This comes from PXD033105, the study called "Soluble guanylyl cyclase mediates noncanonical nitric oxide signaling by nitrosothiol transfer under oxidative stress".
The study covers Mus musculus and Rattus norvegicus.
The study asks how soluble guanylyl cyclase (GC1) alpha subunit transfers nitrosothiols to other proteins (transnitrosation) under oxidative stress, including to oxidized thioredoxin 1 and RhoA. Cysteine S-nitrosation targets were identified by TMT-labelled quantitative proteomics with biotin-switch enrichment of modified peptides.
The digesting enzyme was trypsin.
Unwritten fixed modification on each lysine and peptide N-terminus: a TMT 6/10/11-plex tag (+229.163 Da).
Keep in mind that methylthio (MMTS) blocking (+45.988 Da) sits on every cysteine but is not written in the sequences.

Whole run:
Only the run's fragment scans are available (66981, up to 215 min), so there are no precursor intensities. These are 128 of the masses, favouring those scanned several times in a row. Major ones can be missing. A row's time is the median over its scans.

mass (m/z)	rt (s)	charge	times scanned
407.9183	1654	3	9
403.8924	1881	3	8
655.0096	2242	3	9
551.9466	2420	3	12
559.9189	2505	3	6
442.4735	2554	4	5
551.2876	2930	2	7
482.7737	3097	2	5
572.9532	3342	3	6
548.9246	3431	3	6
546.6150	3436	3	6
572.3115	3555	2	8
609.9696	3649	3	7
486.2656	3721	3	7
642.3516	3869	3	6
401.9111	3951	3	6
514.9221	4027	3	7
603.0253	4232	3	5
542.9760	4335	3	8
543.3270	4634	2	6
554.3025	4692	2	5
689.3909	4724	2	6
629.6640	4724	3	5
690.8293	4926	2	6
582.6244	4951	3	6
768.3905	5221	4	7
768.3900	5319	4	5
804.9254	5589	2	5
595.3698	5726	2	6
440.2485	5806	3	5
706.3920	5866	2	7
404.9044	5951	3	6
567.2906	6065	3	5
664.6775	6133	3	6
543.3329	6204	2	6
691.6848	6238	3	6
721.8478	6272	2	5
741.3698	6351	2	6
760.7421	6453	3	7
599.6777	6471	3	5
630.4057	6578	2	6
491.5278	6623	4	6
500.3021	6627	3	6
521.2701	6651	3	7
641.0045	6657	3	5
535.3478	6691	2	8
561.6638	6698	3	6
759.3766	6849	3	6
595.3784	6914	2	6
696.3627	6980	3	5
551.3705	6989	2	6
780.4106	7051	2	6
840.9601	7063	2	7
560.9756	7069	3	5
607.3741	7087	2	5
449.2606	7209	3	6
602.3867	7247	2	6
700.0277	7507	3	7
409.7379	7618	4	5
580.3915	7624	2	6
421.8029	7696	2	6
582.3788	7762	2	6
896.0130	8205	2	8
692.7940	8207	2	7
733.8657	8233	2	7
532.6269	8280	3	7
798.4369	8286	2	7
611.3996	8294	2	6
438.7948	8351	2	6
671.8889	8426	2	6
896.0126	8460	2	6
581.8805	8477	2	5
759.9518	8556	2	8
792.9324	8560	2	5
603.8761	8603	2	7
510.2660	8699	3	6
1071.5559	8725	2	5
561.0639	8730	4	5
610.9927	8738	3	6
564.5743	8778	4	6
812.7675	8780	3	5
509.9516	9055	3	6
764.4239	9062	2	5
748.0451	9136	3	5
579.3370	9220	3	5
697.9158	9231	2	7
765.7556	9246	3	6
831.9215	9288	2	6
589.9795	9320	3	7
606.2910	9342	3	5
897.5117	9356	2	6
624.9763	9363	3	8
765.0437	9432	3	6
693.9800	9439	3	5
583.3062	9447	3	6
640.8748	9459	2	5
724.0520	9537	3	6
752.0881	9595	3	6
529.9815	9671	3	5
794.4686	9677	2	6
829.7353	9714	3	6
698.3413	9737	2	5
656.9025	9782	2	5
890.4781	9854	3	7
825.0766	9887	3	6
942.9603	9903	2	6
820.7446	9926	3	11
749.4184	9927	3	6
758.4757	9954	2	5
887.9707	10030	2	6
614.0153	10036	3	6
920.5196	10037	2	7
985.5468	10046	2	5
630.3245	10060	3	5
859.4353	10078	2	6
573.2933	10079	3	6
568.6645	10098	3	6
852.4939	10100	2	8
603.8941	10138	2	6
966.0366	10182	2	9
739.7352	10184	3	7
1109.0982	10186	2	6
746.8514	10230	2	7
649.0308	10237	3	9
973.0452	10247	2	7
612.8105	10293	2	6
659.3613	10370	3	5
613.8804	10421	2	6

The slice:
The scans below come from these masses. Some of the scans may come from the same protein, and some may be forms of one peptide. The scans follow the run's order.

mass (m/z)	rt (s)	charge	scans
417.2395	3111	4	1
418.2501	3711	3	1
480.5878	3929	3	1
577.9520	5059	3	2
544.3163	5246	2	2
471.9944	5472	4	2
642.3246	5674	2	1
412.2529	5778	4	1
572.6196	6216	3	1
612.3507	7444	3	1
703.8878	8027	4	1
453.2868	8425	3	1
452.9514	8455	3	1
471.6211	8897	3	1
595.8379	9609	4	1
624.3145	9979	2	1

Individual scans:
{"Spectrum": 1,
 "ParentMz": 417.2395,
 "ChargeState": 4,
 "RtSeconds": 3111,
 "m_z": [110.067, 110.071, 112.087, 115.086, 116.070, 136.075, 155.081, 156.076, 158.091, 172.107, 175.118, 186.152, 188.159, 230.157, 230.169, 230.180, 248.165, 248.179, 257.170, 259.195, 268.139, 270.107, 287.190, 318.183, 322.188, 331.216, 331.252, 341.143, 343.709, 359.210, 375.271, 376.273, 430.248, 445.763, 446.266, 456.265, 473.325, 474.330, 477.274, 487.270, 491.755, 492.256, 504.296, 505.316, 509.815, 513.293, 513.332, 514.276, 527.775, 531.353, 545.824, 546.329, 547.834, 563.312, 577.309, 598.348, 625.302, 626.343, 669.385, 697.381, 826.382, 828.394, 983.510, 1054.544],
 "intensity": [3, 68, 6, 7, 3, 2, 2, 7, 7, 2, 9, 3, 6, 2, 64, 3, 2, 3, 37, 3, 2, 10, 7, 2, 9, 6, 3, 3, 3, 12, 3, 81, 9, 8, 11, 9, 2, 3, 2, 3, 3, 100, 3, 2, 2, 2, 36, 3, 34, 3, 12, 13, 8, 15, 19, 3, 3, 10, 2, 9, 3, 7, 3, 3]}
Peak annotations: immonium H = 110.071; immonium R-17 = 112.087; int PG = 155.081; whole tag = 230.169; y2^2 = 257.170; int PGD = 270.107; y7^3 = 318.183; b4^2 = 322.188; a1 = 331.216; int APGD = 341.143; b1 = 359.210; y1 = 376.273; b2 = 430.248; b3 = 487.270; b8^2 = 492.256; y2 = 513.332; b9^2 = 527.775; b10^2 = 577.309; b4-17 = 626.343; b5-17 = 697.381; b8 = 983.510; b9 = 1054.544
Matches:
* EAGRAPGDAVHK [very strong]
From: Mothers against decapentaplegic homolog 4 (Smad4, O70437, Rattus norvegicus)

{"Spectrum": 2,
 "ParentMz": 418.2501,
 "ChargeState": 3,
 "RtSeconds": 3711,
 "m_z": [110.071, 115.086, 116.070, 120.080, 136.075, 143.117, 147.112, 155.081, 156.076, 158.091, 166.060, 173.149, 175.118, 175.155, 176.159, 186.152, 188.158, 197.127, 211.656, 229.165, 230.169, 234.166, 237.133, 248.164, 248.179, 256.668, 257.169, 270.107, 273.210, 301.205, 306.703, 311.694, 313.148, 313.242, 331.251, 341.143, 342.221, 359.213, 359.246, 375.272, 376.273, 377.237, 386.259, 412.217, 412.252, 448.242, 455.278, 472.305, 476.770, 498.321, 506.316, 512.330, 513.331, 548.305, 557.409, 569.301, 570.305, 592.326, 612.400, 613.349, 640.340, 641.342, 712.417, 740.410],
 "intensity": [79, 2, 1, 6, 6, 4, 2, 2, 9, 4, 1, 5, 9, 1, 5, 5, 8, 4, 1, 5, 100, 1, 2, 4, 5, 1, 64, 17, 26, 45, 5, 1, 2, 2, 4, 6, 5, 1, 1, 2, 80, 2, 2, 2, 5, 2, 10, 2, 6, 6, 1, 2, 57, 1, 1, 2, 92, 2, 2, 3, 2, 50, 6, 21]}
Relative to scan 1, the neutral mass is about 413.20 Da lighter. The peaks in common include scan 1's y1, y2 and y2^2. Shifted by that mass: scan 1's b8 to 570.305 (b4 here), b9 to 641.342 (b5 here).
Peak annotations: immonium H = 110.071; int PG = 155.081; whole tag = 230.169; int VH = 237.133; y2^2 = 257.169; int PGD = 270.107; a1 = 273.210; b1 = 301.205; y3^2 = 306.703; int PGDA = 341.143; y4^2 = 342.221; y1-17 = 359.246; y1 = 376.273; b3 = 455.278; y7^2 = 476.770; y2 = 513.331; b4 = 570.305; y3 = 612.400; a5 = 613.349; b5 = 641.342; a6 = 712.417; b6 = 740.410
Matches:
* APGDAVHK [very strong]
From: Mothers against decapentaplegic homolog 4 (Smad4, O70437, Rattus norvegicus)

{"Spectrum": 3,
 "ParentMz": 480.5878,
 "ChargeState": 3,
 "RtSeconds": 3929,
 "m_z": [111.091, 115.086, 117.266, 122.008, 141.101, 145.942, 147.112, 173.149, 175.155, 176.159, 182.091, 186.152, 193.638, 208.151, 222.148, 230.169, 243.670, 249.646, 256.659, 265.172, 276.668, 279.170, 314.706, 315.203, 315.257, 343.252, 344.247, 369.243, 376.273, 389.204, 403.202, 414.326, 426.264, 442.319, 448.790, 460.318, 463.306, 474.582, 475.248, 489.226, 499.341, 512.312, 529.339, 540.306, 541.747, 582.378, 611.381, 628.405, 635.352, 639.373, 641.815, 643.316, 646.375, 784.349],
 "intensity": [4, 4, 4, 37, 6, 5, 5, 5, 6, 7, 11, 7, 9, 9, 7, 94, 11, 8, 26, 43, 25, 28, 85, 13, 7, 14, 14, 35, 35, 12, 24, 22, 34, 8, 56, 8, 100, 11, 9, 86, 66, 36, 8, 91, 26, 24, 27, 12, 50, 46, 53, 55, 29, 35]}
Peak annotations: b1^2 = 193.638; b2^2 = 222.148; whole tag = 230.169; b3^2 = 279.170; y1 = 376.273; b5^2 = 403.202; b2-17 = 426.264; y2 = 463.306; precursor-18^3 = 474.582; b7^2 = 489.226; a3 = 529.339; b3-17 = 540.306; y4 = 635.352; b4-17 = 639.373; y5 = 784.349
Matches:
* RGNVCGDSK [very strong]
From: Elongation factor 1-alpha 2 (Eef1a2, P62632, Rattus norvegicus)

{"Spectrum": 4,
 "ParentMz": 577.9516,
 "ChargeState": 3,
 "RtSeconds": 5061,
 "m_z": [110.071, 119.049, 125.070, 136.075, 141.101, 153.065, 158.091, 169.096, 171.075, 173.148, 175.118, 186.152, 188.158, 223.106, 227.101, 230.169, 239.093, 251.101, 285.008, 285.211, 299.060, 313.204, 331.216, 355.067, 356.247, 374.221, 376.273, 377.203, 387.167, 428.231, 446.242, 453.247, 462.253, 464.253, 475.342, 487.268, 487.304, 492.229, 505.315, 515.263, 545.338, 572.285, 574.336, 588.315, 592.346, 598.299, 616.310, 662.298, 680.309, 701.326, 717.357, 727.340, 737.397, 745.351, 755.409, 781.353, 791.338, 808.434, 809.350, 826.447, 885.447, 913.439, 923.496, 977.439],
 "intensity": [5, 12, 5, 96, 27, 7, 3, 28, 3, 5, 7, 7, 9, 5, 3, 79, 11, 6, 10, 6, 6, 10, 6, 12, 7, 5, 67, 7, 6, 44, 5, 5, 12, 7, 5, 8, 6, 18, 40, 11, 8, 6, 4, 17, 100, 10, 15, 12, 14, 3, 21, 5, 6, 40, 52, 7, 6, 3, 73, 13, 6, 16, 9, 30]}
Peak annotations: immonium Y = 136.075; int PA-28 = 141.101; int PA = 169.096; int YS-28 = 223.106; int EP = 227.101; whole tag = 230.169; int YS = 251.101; y1 = 376.273; b1 = 377.203; b2-64 = 428.231; y6-18^2 = 453.247; y6^2 = 462.253; y2-18 = 487.304; b2 = 492.229; y2 = 505.315; b3-64 = 515.263; y3-18 = 574.336; y3 = 592.346; b4-64 = 616.310; b4-18 = 662.298; b4 = 680.309; y4-18 = 737.397; b5-64 = 745.351; y4 = 755.409; a5 = 781.353; b5-18 = 791.338; y5-18 = 808.434; b5 = 809.350; y5 = 826.447; b7-64 = 913.439; y6 = 923.496; b7 = 977.439
Matches:
* M[Oxidation]DSTEPAYSEK [very strong]
From: Elongation factor 1-alpha 2 (Eef1a2, P62632, Rattus norvegicus)

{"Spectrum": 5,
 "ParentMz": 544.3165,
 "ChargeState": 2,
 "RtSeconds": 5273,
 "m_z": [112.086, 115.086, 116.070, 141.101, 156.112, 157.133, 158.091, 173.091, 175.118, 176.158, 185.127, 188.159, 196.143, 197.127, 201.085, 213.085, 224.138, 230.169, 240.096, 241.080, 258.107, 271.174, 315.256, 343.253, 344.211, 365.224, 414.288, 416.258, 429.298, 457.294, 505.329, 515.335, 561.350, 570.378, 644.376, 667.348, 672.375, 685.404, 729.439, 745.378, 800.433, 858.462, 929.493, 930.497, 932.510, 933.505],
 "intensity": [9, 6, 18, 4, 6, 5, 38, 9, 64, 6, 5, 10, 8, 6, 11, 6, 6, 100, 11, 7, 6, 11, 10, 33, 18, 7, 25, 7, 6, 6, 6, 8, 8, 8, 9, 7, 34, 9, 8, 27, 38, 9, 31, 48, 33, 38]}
Peak annotations: immonium R-17 = 112.086; y1-17 = 158.091; y1 = 175.118; whole tag = 230.169; y2-17 = 271.174; a1 = 315.256; b1 = 343.253; b2 = 414.288; y3 = 416.258; a3 = 515.335; a4 = 644.376; b4 = 672.375; y6 = 745.378; b5 = 800.433
Matches:
* LAEEQLR [weak]
From: Arginine and glutamate-rich protein 1 (Arglu1, Q5BJT0, Rattus norvegicus), if the peptide is right

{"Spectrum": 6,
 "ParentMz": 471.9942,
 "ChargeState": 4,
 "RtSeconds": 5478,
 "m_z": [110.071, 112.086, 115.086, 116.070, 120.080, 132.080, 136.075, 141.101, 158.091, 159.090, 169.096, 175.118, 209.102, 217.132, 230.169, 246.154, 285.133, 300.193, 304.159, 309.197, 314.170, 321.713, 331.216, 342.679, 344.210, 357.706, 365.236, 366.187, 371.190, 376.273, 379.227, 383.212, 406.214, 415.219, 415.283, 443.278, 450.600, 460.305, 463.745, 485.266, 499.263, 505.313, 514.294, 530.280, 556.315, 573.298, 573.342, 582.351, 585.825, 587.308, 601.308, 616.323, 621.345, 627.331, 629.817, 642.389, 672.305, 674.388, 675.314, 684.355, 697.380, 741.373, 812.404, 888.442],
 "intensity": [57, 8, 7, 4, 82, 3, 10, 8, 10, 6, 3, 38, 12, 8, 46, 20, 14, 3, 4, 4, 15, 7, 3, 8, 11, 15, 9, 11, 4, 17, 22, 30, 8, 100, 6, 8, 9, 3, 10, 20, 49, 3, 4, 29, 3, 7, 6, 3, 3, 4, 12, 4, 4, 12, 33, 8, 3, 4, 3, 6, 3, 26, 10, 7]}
Peak annotations: immonium H = 110.071; immonium R-17 = 112.086; immonium F = 120.080; int PA-28 = 141.101; y1-17 = 158.091; int PA = 169.096; y1 = 175.118; int HA = 209.102; whole tag = 230.169; y2 = 246.154; int FH = 285.133; b4^2 = 300.193; y5^2 = 314.170; y6^2 = 342.679; b2 = 344.210; b5^2 = 357.706; y3-17 = 366.187; y7^2 = 371.190; y3 = 383.212; b6-18^2 = 406.214; b6^2 = 415.219; a3 = 415.283; b3 = 443.278; b7^2 = 463.745; b8^2 = 499.263; y4 = 530.280; b4-17 = 582.351; b10^2 = 601.308; y5 = 627.331; b11^2 = 629.817; y6 = 684.355; b5-17 = 697.380; y7 = 741.373; b6-17 = 812.404; y8 = 888.442
Matches:
* GGVRDDPAFGGPFHAR [very strong]
From: Mitochondrial outer membrane protein SLC25A46 (Slc25a46, Q5EB62, Rattus norvegicus)

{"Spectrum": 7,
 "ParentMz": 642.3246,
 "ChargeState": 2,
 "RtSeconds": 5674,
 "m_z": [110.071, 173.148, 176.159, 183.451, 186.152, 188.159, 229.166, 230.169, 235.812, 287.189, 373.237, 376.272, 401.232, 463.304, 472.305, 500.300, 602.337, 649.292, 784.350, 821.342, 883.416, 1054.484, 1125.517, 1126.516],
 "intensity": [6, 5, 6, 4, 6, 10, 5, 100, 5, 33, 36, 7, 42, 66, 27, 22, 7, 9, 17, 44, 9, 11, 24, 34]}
Relative to scan 3, this peptide measures about 156.11 Da lighter. Shared peaks include scan 3's y1, y2 and y5.
Peak annotations: whole tag = 230.169; b1 = 287.189; a2 = 373.237; y1 = 376.272; b2 = 401.232; y2 = 463.304; a3 = 472.305; b3 = 500.300; b4 = 649.292; y5 = 784.350; b6 = 821.342; y6 = 883.416
Matches:
* GNVCGDSK [very strong]
From: Elongation factor 1-alpha 2 (Eef1a2, P62632, Rattus norvegicus)

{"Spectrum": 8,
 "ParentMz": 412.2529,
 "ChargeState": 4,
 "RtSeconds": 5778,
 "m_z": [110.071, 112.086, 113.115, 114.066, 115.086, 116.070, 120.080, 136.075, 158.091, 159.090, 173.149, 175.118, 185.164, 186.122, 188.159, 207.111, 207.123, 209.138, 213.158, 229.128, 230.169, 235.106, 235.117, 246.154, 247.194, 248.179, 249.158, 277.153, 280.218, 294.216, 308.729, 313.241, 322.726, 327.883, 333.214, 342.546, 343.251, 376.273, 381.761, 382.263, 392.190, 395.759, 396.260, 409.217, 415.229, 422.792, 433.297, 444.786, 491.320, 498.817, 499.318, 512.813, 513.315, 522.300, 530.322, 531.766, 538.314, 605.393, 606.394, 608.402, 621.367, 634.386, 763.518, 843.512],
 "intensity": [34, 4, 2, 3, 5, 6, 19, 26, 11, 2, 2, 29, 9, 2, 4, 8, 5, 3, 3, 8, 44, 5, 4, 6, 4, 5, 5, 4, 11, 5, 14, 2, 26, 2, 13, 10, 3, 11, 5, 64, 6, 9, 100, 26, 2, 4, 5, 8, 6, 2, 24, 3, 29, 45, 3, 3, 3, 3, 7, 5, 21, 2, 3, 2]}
Peak annotations: immonium H = 110.071; immonium R-17 = 112.086; immonium F = 120.080; immonium Y = 136.075; y1-17 = 158.091; y1 = 175.118; int VI-28 = 185.164; int YA-28 = 207.111; int PH-28 = 207.123; int VI = 213.158; y2-17 = 229.128; whole tag = 230.169; int YA = 235.106; int PH = 235.117; y2 = 246.154; int IY-28 = 249.158; int IY = 277.153; b1^2 = 294.216; b2^2 = 322.726; b5^3 = 342.546; y3-17 = 392.190; b3^2 = 396.260; y3 = 409.217; b4^2 = 444.786; b5^2 = 513.315; y4 = 522.300; y5 = 621.367; a3 = 763.518
Matches:
* KGFPHVIYAR [very strong]
From: Mothers against decapentaplegic homolog 4 (Smad4, O70437, Rattus norvegicus)

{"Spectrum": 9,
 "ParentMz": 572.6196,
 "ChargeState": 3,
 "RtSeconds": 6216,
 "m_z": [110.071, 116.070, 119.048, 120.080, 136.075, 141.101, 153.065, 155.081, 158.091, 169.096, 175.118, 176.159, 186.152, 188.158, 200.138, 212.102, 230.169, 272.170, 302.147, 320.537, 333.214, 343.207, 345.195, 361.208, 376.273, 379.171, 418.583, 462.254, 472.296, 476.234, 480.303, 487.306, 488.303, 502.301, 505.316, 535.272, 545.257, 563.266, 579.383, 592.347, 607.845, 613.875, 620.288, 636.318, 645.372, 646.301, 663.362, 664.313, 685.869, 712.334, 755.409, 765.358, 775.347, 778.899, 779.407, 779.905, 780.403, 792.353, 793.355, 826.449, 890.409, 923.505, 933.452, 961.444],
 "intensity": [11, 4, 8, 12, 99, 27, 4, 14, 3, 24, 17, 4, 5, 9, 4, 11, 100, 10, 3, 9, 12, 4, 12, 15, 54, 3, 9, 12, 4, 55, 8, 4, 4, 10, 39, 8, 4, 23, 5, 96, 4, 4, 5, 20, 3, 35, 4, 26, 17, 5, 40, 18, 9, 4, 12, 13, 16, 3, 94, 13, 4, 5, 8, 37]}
Relative to scan 4, the neutral mass is about 16.00 Da lighter. Recurring here: scan 4's y1, y2, y3, y4, y5, y6 and y6^2. Shifted by that mass: that scan's b1 to 361.208, b2 to 476.234, b4 to 664.313, b5 to 793.355, b7 to 961.444.
Peak annotations: immonium Y = 136.075; int PA-28 = 141.101; int PA = 169.096; whole tag = 230.169; a1 = 333.214; b1 = 361.208; y1 = 376.273; y6^2 = 462.254; b2 = 476.234; y2-18 = 487.306; y2 = 505.316; a3 = 535.272; b3-18 = 545.257; b3 = 563.266; y3 = 592.347; a4 = 636.318; b4-18 = 646.301; b4 = 664.313; y4 = 755.409; a5 = 765.358; b5-18 = 775.347; b5 = 793.355; y5 = 826.449; b6 = 890.409; y6 = 923.505; a7 = 933.452; b7 = 961.444
Matches:
* MDSTEPAYSEK [very strong]
From: Elongation factor 1-alpha 2 (Eef1a2, P62632, Rattus norvegicus)

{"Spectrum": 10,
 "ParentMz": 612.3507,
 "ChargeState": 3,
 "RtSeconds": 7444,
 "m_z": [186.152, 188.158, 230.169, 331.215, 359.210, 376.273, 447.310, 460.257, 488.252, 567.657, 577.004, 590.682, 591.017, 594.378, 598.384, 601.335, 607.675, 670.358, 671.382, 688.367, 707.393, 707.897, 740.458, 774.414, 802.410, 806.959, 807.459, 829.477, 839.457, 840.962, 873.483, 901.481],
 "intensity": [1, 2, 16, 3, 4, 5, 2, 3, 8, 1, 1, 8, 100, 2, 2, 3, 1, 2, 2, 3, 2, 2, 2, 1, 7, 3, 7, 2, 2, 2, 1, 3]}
Peak annotations: whole tag = 230.169; a1 = 331.215; b1 = 359.210; y1 = 376.273; a2 = 460.257; b2 = 488.252; precursor-64^3 = 591.017; b3 = 601.335; b4-18 = 670.358; b4 = 688.367; a5 = 774.414; b5 = 802.410; a6 = 873.483; b6 = 901.481
Matches:
* EELSNVLAAM[Oxidation]RK [very strong]
From: Large ribosomal subunit protein eL36 (Rpl36, P39032, Rattus norvegicus)

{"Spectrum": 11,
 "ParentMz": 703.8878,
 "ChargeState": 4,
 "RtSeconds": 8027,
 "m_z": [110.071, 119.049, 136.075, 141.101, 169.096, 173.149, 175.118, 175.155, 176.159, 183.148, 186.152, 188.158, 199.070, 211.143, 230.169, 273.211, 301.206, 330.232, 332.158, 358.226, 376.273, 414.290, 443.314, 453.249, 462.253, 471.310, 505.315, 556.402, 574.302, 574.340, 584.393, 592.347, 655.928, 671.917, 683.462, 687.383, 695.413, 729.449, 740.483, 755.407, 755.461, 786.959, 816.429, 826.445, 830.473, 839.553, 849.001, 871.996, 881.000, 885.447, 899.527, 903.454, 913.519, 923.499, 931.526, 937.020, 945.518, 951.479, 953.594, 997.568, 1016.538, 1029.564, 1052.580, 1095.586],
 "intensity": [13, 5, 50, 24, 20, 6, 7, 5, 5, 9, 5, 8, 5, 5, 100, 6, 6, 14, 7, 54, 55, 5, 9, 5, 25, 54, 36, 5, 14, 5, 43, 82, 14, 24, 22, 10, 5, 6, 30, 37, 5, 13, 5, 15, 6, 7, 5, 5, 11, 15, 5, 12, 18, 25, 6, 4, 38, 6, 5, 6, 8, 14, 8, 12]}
Relative to scan 4, the neutral mass is about 1080.69 Da heavier. Shared peaks include that scan's y1, y2, y3, y4, y5, y6 and y6^2.
Peak annotations: immonium Y = 136.075; int PA-28 = 141.101; int PA = 169.096; whole tag = 230.169; a1 = 330.232; int PAY = 332.158; b1 = 358.226; y1 = 376.273; a2 = 443.314; y6-18^2 = 453.249; y6^2 = 462.253; b2 = 471.310; y2 = 505.315; a3 = 556.402; y3-18 = 574.340; b3 = 584.393; y3 = 592.347; b8^2 = 655.928; b4 = 683.462; b9^2 = 729.449; b5 = 740.483; y4 = 755.407; b10^2 = 786.959; y5 = 826.445; b11^2 = 830.473; b6 = 839.553; b12-18^2 = 871.996; b12^2 = 881.000; y6 = 923.499; b13^2 = 945.518; b7 = 953.594; b15^2 = 1029.564
Matches:
* QLIVGVNKM[Oxidation]DSTEPAYSEK [very strong]
From: Elongation factor 1-alpha 2 (Eef1a2, P62632, Rattus norvegicus)

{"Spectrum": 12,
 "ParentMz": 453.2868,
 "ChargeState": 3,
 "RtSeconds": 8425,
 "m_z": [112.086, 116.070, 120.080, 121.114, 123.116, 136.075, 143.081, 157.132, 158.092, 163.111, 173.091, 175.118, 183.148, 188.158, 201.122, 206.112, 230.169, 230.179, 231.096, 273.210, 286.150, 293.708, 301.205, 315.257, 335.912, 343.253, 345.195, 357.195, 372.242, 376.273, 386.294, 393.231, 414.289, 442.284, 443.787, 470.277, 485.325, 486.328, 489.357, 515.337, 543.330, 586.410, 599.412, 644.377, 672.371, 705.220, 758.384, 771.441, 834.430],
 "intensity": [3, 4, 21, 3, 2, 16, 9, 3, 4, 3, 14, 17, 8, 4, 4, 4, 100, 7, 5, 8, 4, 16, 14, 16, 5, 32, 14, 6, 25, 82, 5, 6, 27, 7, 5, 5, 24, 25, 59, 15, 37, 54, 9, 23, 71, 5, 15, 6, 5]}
Peak annotations: whole tag = 230.169; y3^2 = 293.708; a1 = 315.257; b1 = 343.253; y1 = 376.273; a2 = 386.294; b2 = 414.289; y2 = 489.357; a3 = 515.337; b3 = 543.330; y3 = 586.410; a4 = 644.377; b4 = 672.371; b5 = 771.441
Matches:
* LAEEVPLK via the M+1 peak [very strong]
From: Insulin-like growth factor 2 mRNA-binding protein 2 (Igf2bp2, Q5SF07, Mus musculus)

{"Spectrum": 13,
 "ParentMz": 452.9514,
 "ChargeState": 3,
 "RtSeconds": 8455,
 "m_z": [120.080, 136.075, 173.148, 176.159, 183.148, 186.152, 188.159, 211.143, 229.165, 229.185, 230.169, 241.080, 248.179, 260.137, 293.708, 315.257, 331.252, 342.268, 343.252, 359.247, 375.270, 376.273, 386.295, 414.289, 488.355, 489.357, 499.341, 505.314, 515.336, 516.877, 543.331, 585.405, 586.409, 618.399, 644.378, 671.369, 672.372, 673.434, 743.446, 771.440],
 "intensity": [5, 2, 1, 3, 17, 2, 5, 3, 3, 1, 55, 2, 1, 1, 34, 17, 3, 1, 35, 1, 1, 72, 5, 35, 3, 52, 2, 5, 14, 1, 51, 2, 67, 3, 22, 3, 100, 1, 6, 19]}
Peak annotations: int PL-28 = 183.148; int PL = 211.143; whole tag = 230.169; y3^2 = 293.708; a1 = 315.257; b1 = 343.252; y1-17 = 359.247; y1 = 376.273; a2 = 386.295; b2 = 414.289; y2 = 489.357; a3 = 515.336; b3 = 543.331; y3 = 586.409; a4 = 644.378; b4 = 672.372; a5 = 743.446; b5 = 771.440
Matches:
* LAEEVPLK [very strong]
From: Insulin-like growth factor 2 mRNA-binding protein 2 (Igf2bp2, Q5SF07, Mus musculus)

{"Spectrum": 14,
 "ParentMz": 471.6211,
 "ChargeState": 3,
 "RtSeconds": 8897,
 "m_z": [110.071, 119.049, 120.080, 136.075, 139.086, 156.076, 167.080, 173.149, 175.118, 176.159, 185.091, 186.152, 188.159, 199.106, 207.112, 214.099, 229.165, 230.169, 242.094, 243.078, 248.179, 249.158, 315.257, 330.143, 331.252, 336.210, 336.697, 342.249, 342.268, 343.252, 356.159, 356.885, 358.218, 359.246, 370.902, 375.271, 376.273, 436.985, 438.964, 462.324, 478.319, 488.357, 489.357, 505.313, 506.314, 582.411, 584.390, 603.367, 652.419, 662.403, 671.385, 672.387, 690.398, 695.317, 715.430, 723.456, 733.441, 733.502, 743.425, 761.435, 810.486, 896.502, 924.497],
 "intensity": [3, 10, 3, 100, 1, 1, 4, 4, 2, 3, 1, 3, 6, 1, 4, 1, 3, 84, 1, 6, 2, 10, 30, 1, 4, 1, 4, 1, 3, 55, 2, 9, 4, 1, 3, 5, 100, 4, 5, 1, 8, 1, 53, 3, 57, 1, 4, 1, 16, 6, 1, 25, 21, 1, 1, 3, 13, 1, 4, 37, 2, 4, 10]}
Peak annotations: immonium Y = 136.075; int PS-18 = 167.080; int PS = 185.091; whole tag = 230.169; a1 = 315.257; b1 = 343.252; y1-17 = 359.246; y1 = 376.273; a2 = 478.319; y2 = 489.357; b2 = 506.314; b3 = 603.367; y3 = 652.419; a4 = 662.403; b4-18 = 672.387; b4 = 690.398; y4 = 723.456; a5 = 733.441; b5-18 = 743.425; b5 = 761.435; y5 = 810.486; a6 = 896.502; b6 = 924.497
Matches:
* IYPSAYIK [very strong]
From: Mothers against decapentaplegic homolog 4 (Smad4, O70437, Rattus norvegicus)

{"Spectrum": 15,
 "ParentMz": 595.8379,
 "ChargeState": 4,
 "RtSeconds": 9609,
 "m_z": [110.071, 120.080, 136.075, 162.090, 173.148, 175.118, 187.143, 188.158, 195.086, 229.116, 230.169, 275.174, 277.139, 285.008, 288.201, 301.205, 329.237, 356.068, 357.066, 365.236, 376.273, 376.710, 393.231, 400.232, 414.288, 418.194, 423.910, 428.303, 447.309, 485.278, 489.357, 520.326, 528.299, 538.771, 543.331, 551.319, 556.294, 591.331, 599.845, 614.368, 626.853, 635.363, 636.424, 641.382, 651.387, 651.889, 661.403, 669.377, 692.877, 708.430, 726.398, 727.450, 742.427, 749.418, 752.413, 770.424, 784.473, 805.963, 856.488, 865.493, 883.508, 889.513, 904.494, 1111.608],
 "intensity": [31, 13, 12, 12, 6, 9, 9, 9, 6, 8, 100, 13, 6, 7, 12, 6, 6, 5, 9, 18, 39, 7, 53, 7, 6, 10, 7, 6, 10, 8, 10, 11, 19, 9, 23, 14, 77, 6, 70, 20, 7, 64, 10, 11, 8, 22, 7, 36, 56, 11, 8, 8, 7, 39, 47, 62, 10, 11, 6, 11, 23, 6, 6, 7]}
Peak annotations: immonium H = 110.071; immonium F = 120.080; immonium Y = 136.075; int GH = 195.086; int ID = 229.116; whole tag = 230.169; a1 = 365.236; y1 = 376.273; b1 = 393.231; y8^3 = 400.232; y9^3 = 423.910; y2 = 489.357; a2 = 528.299; y7^2 = 551.319; b2 = 556.294; precursor-18^4 = 591.331; y8^2 = 599.845; y9-17^2 = 626.853; y9^2 = 635.363; y3 = 636.424; a3 = 641.382; b3 = 669.377; y10^2 = 692.877; a4 = 742.427; y11^2 = 749.418; b4-18 = 752.413; b4 = 770.424; y12^2 = 805.963; y13^2 = 856.488; b5-18 = 865.493; b5 = 883.508; b7 = 1111.608
Matches:
* YYITIIDAPGHRDFIK [very strong]
From: Elongation factor 1-alpha 2 (Eef1a2, P62632, Rattus norvegicus)

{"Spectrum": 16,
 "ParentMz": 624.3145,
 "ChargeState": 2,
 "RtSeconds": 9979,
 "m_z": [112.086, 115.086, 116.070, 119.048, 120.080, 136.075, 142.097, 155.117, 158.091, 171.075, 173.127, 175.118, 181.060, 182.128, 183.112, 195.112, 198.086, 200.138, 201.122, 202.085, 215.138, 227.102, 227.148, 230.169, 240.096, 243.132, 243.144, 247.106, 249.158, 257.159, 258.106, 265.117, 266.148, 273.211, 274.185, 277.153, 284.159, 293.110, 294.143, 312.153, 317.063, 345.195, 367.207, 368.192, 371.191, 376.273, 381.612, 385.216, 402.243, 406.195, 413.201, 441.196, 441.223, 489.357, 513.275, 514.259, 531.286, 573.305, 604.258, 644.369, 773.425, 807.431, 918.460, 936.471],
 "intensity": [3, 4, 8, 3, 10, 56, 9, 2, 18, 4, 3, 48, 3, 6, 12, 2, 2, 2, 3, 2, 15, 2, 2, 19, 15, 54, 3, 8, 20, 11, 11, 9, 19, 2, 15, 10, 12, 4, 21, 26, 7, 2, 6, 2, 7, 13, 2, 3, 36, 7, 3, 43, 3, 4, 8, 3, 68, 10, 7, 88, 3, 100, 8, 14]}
Peak annotations: immonium R-17 = 112.086; immonium Y = 136.075; y1-17 = 158.091; y1 = 175.118; b1 = 345.195; y3 = 441.223; b2-18 = 513.275; b2 = 531.286; b3 = 644.369; b4 = 807.431; b5-18 = 918.460; b5 = 936.471
Matches:
* DWLYEHR [moderate]
From: Homeobox protein TGIF1 (Tgif1, P70284, Mus musculus), if the peptide is right

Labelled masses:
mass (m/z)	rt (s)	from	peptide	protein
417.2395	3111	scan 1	EAGRAPGDAVHK	Smad4
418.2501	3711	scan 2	APGDAVHK	Smad4
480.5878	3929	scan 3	RGNVCGDSK	Eef1a2
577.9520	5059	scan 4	M[Oxidation]DSTEPAYSEK	Eef1a2
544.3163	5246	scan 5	LAEEQLR (only a guess)	Arglu1, if the peptide is right
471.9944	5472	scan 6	GGVRDDPAFGGPFHAR	Slc25a46
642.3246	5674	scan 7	GNVCGDSK	Eef1a2
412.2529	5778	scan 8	KGFPHVIYAR	Smad4
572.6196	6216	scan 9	MDSTEPAYSEK	Eef1a2
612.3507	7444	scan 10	EELSNVLAAM[Oxidation]RK	Rpl36
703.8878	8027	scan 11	QLIVGVNKM[Oxidation]DSTEPAYSEK	Eef1a2
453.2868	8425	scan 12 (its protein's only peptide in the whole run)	LAEEVPLK via the M+1 peak	Igf2bp2 (rests on one peptide)
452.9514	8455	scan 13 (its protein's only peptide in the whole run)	LAEEVPLK	Igf2bp2 (rests on one peptide)
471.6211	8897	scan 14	IYPSAYIK	Smad4
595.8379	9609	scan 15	YYITIIDAPGHRDFIK	Eef1a2
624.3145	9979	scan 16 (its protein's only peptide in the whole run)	DWLYEHR (uncertain)	Tgif1, if the peptide is right (rests on one peptide)

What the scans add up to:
- Scans 1, 2, 8 and 14: 4 peptides of Mothers against decapentaplegic homolog 4 (Smad4, O70437, Rattus norvegicus). These scans cover residues 88-97 and 417-436 of its 552 residues.
- Scans 3, 4, 7, 9, 11 and 15: 5 peptides of Elongation factor 1-alpha 2 (Eef1a2, P62632, Rattus norvegicus). These scans cover residues 85-100, 147-165 and 322-330 of its 463 residues.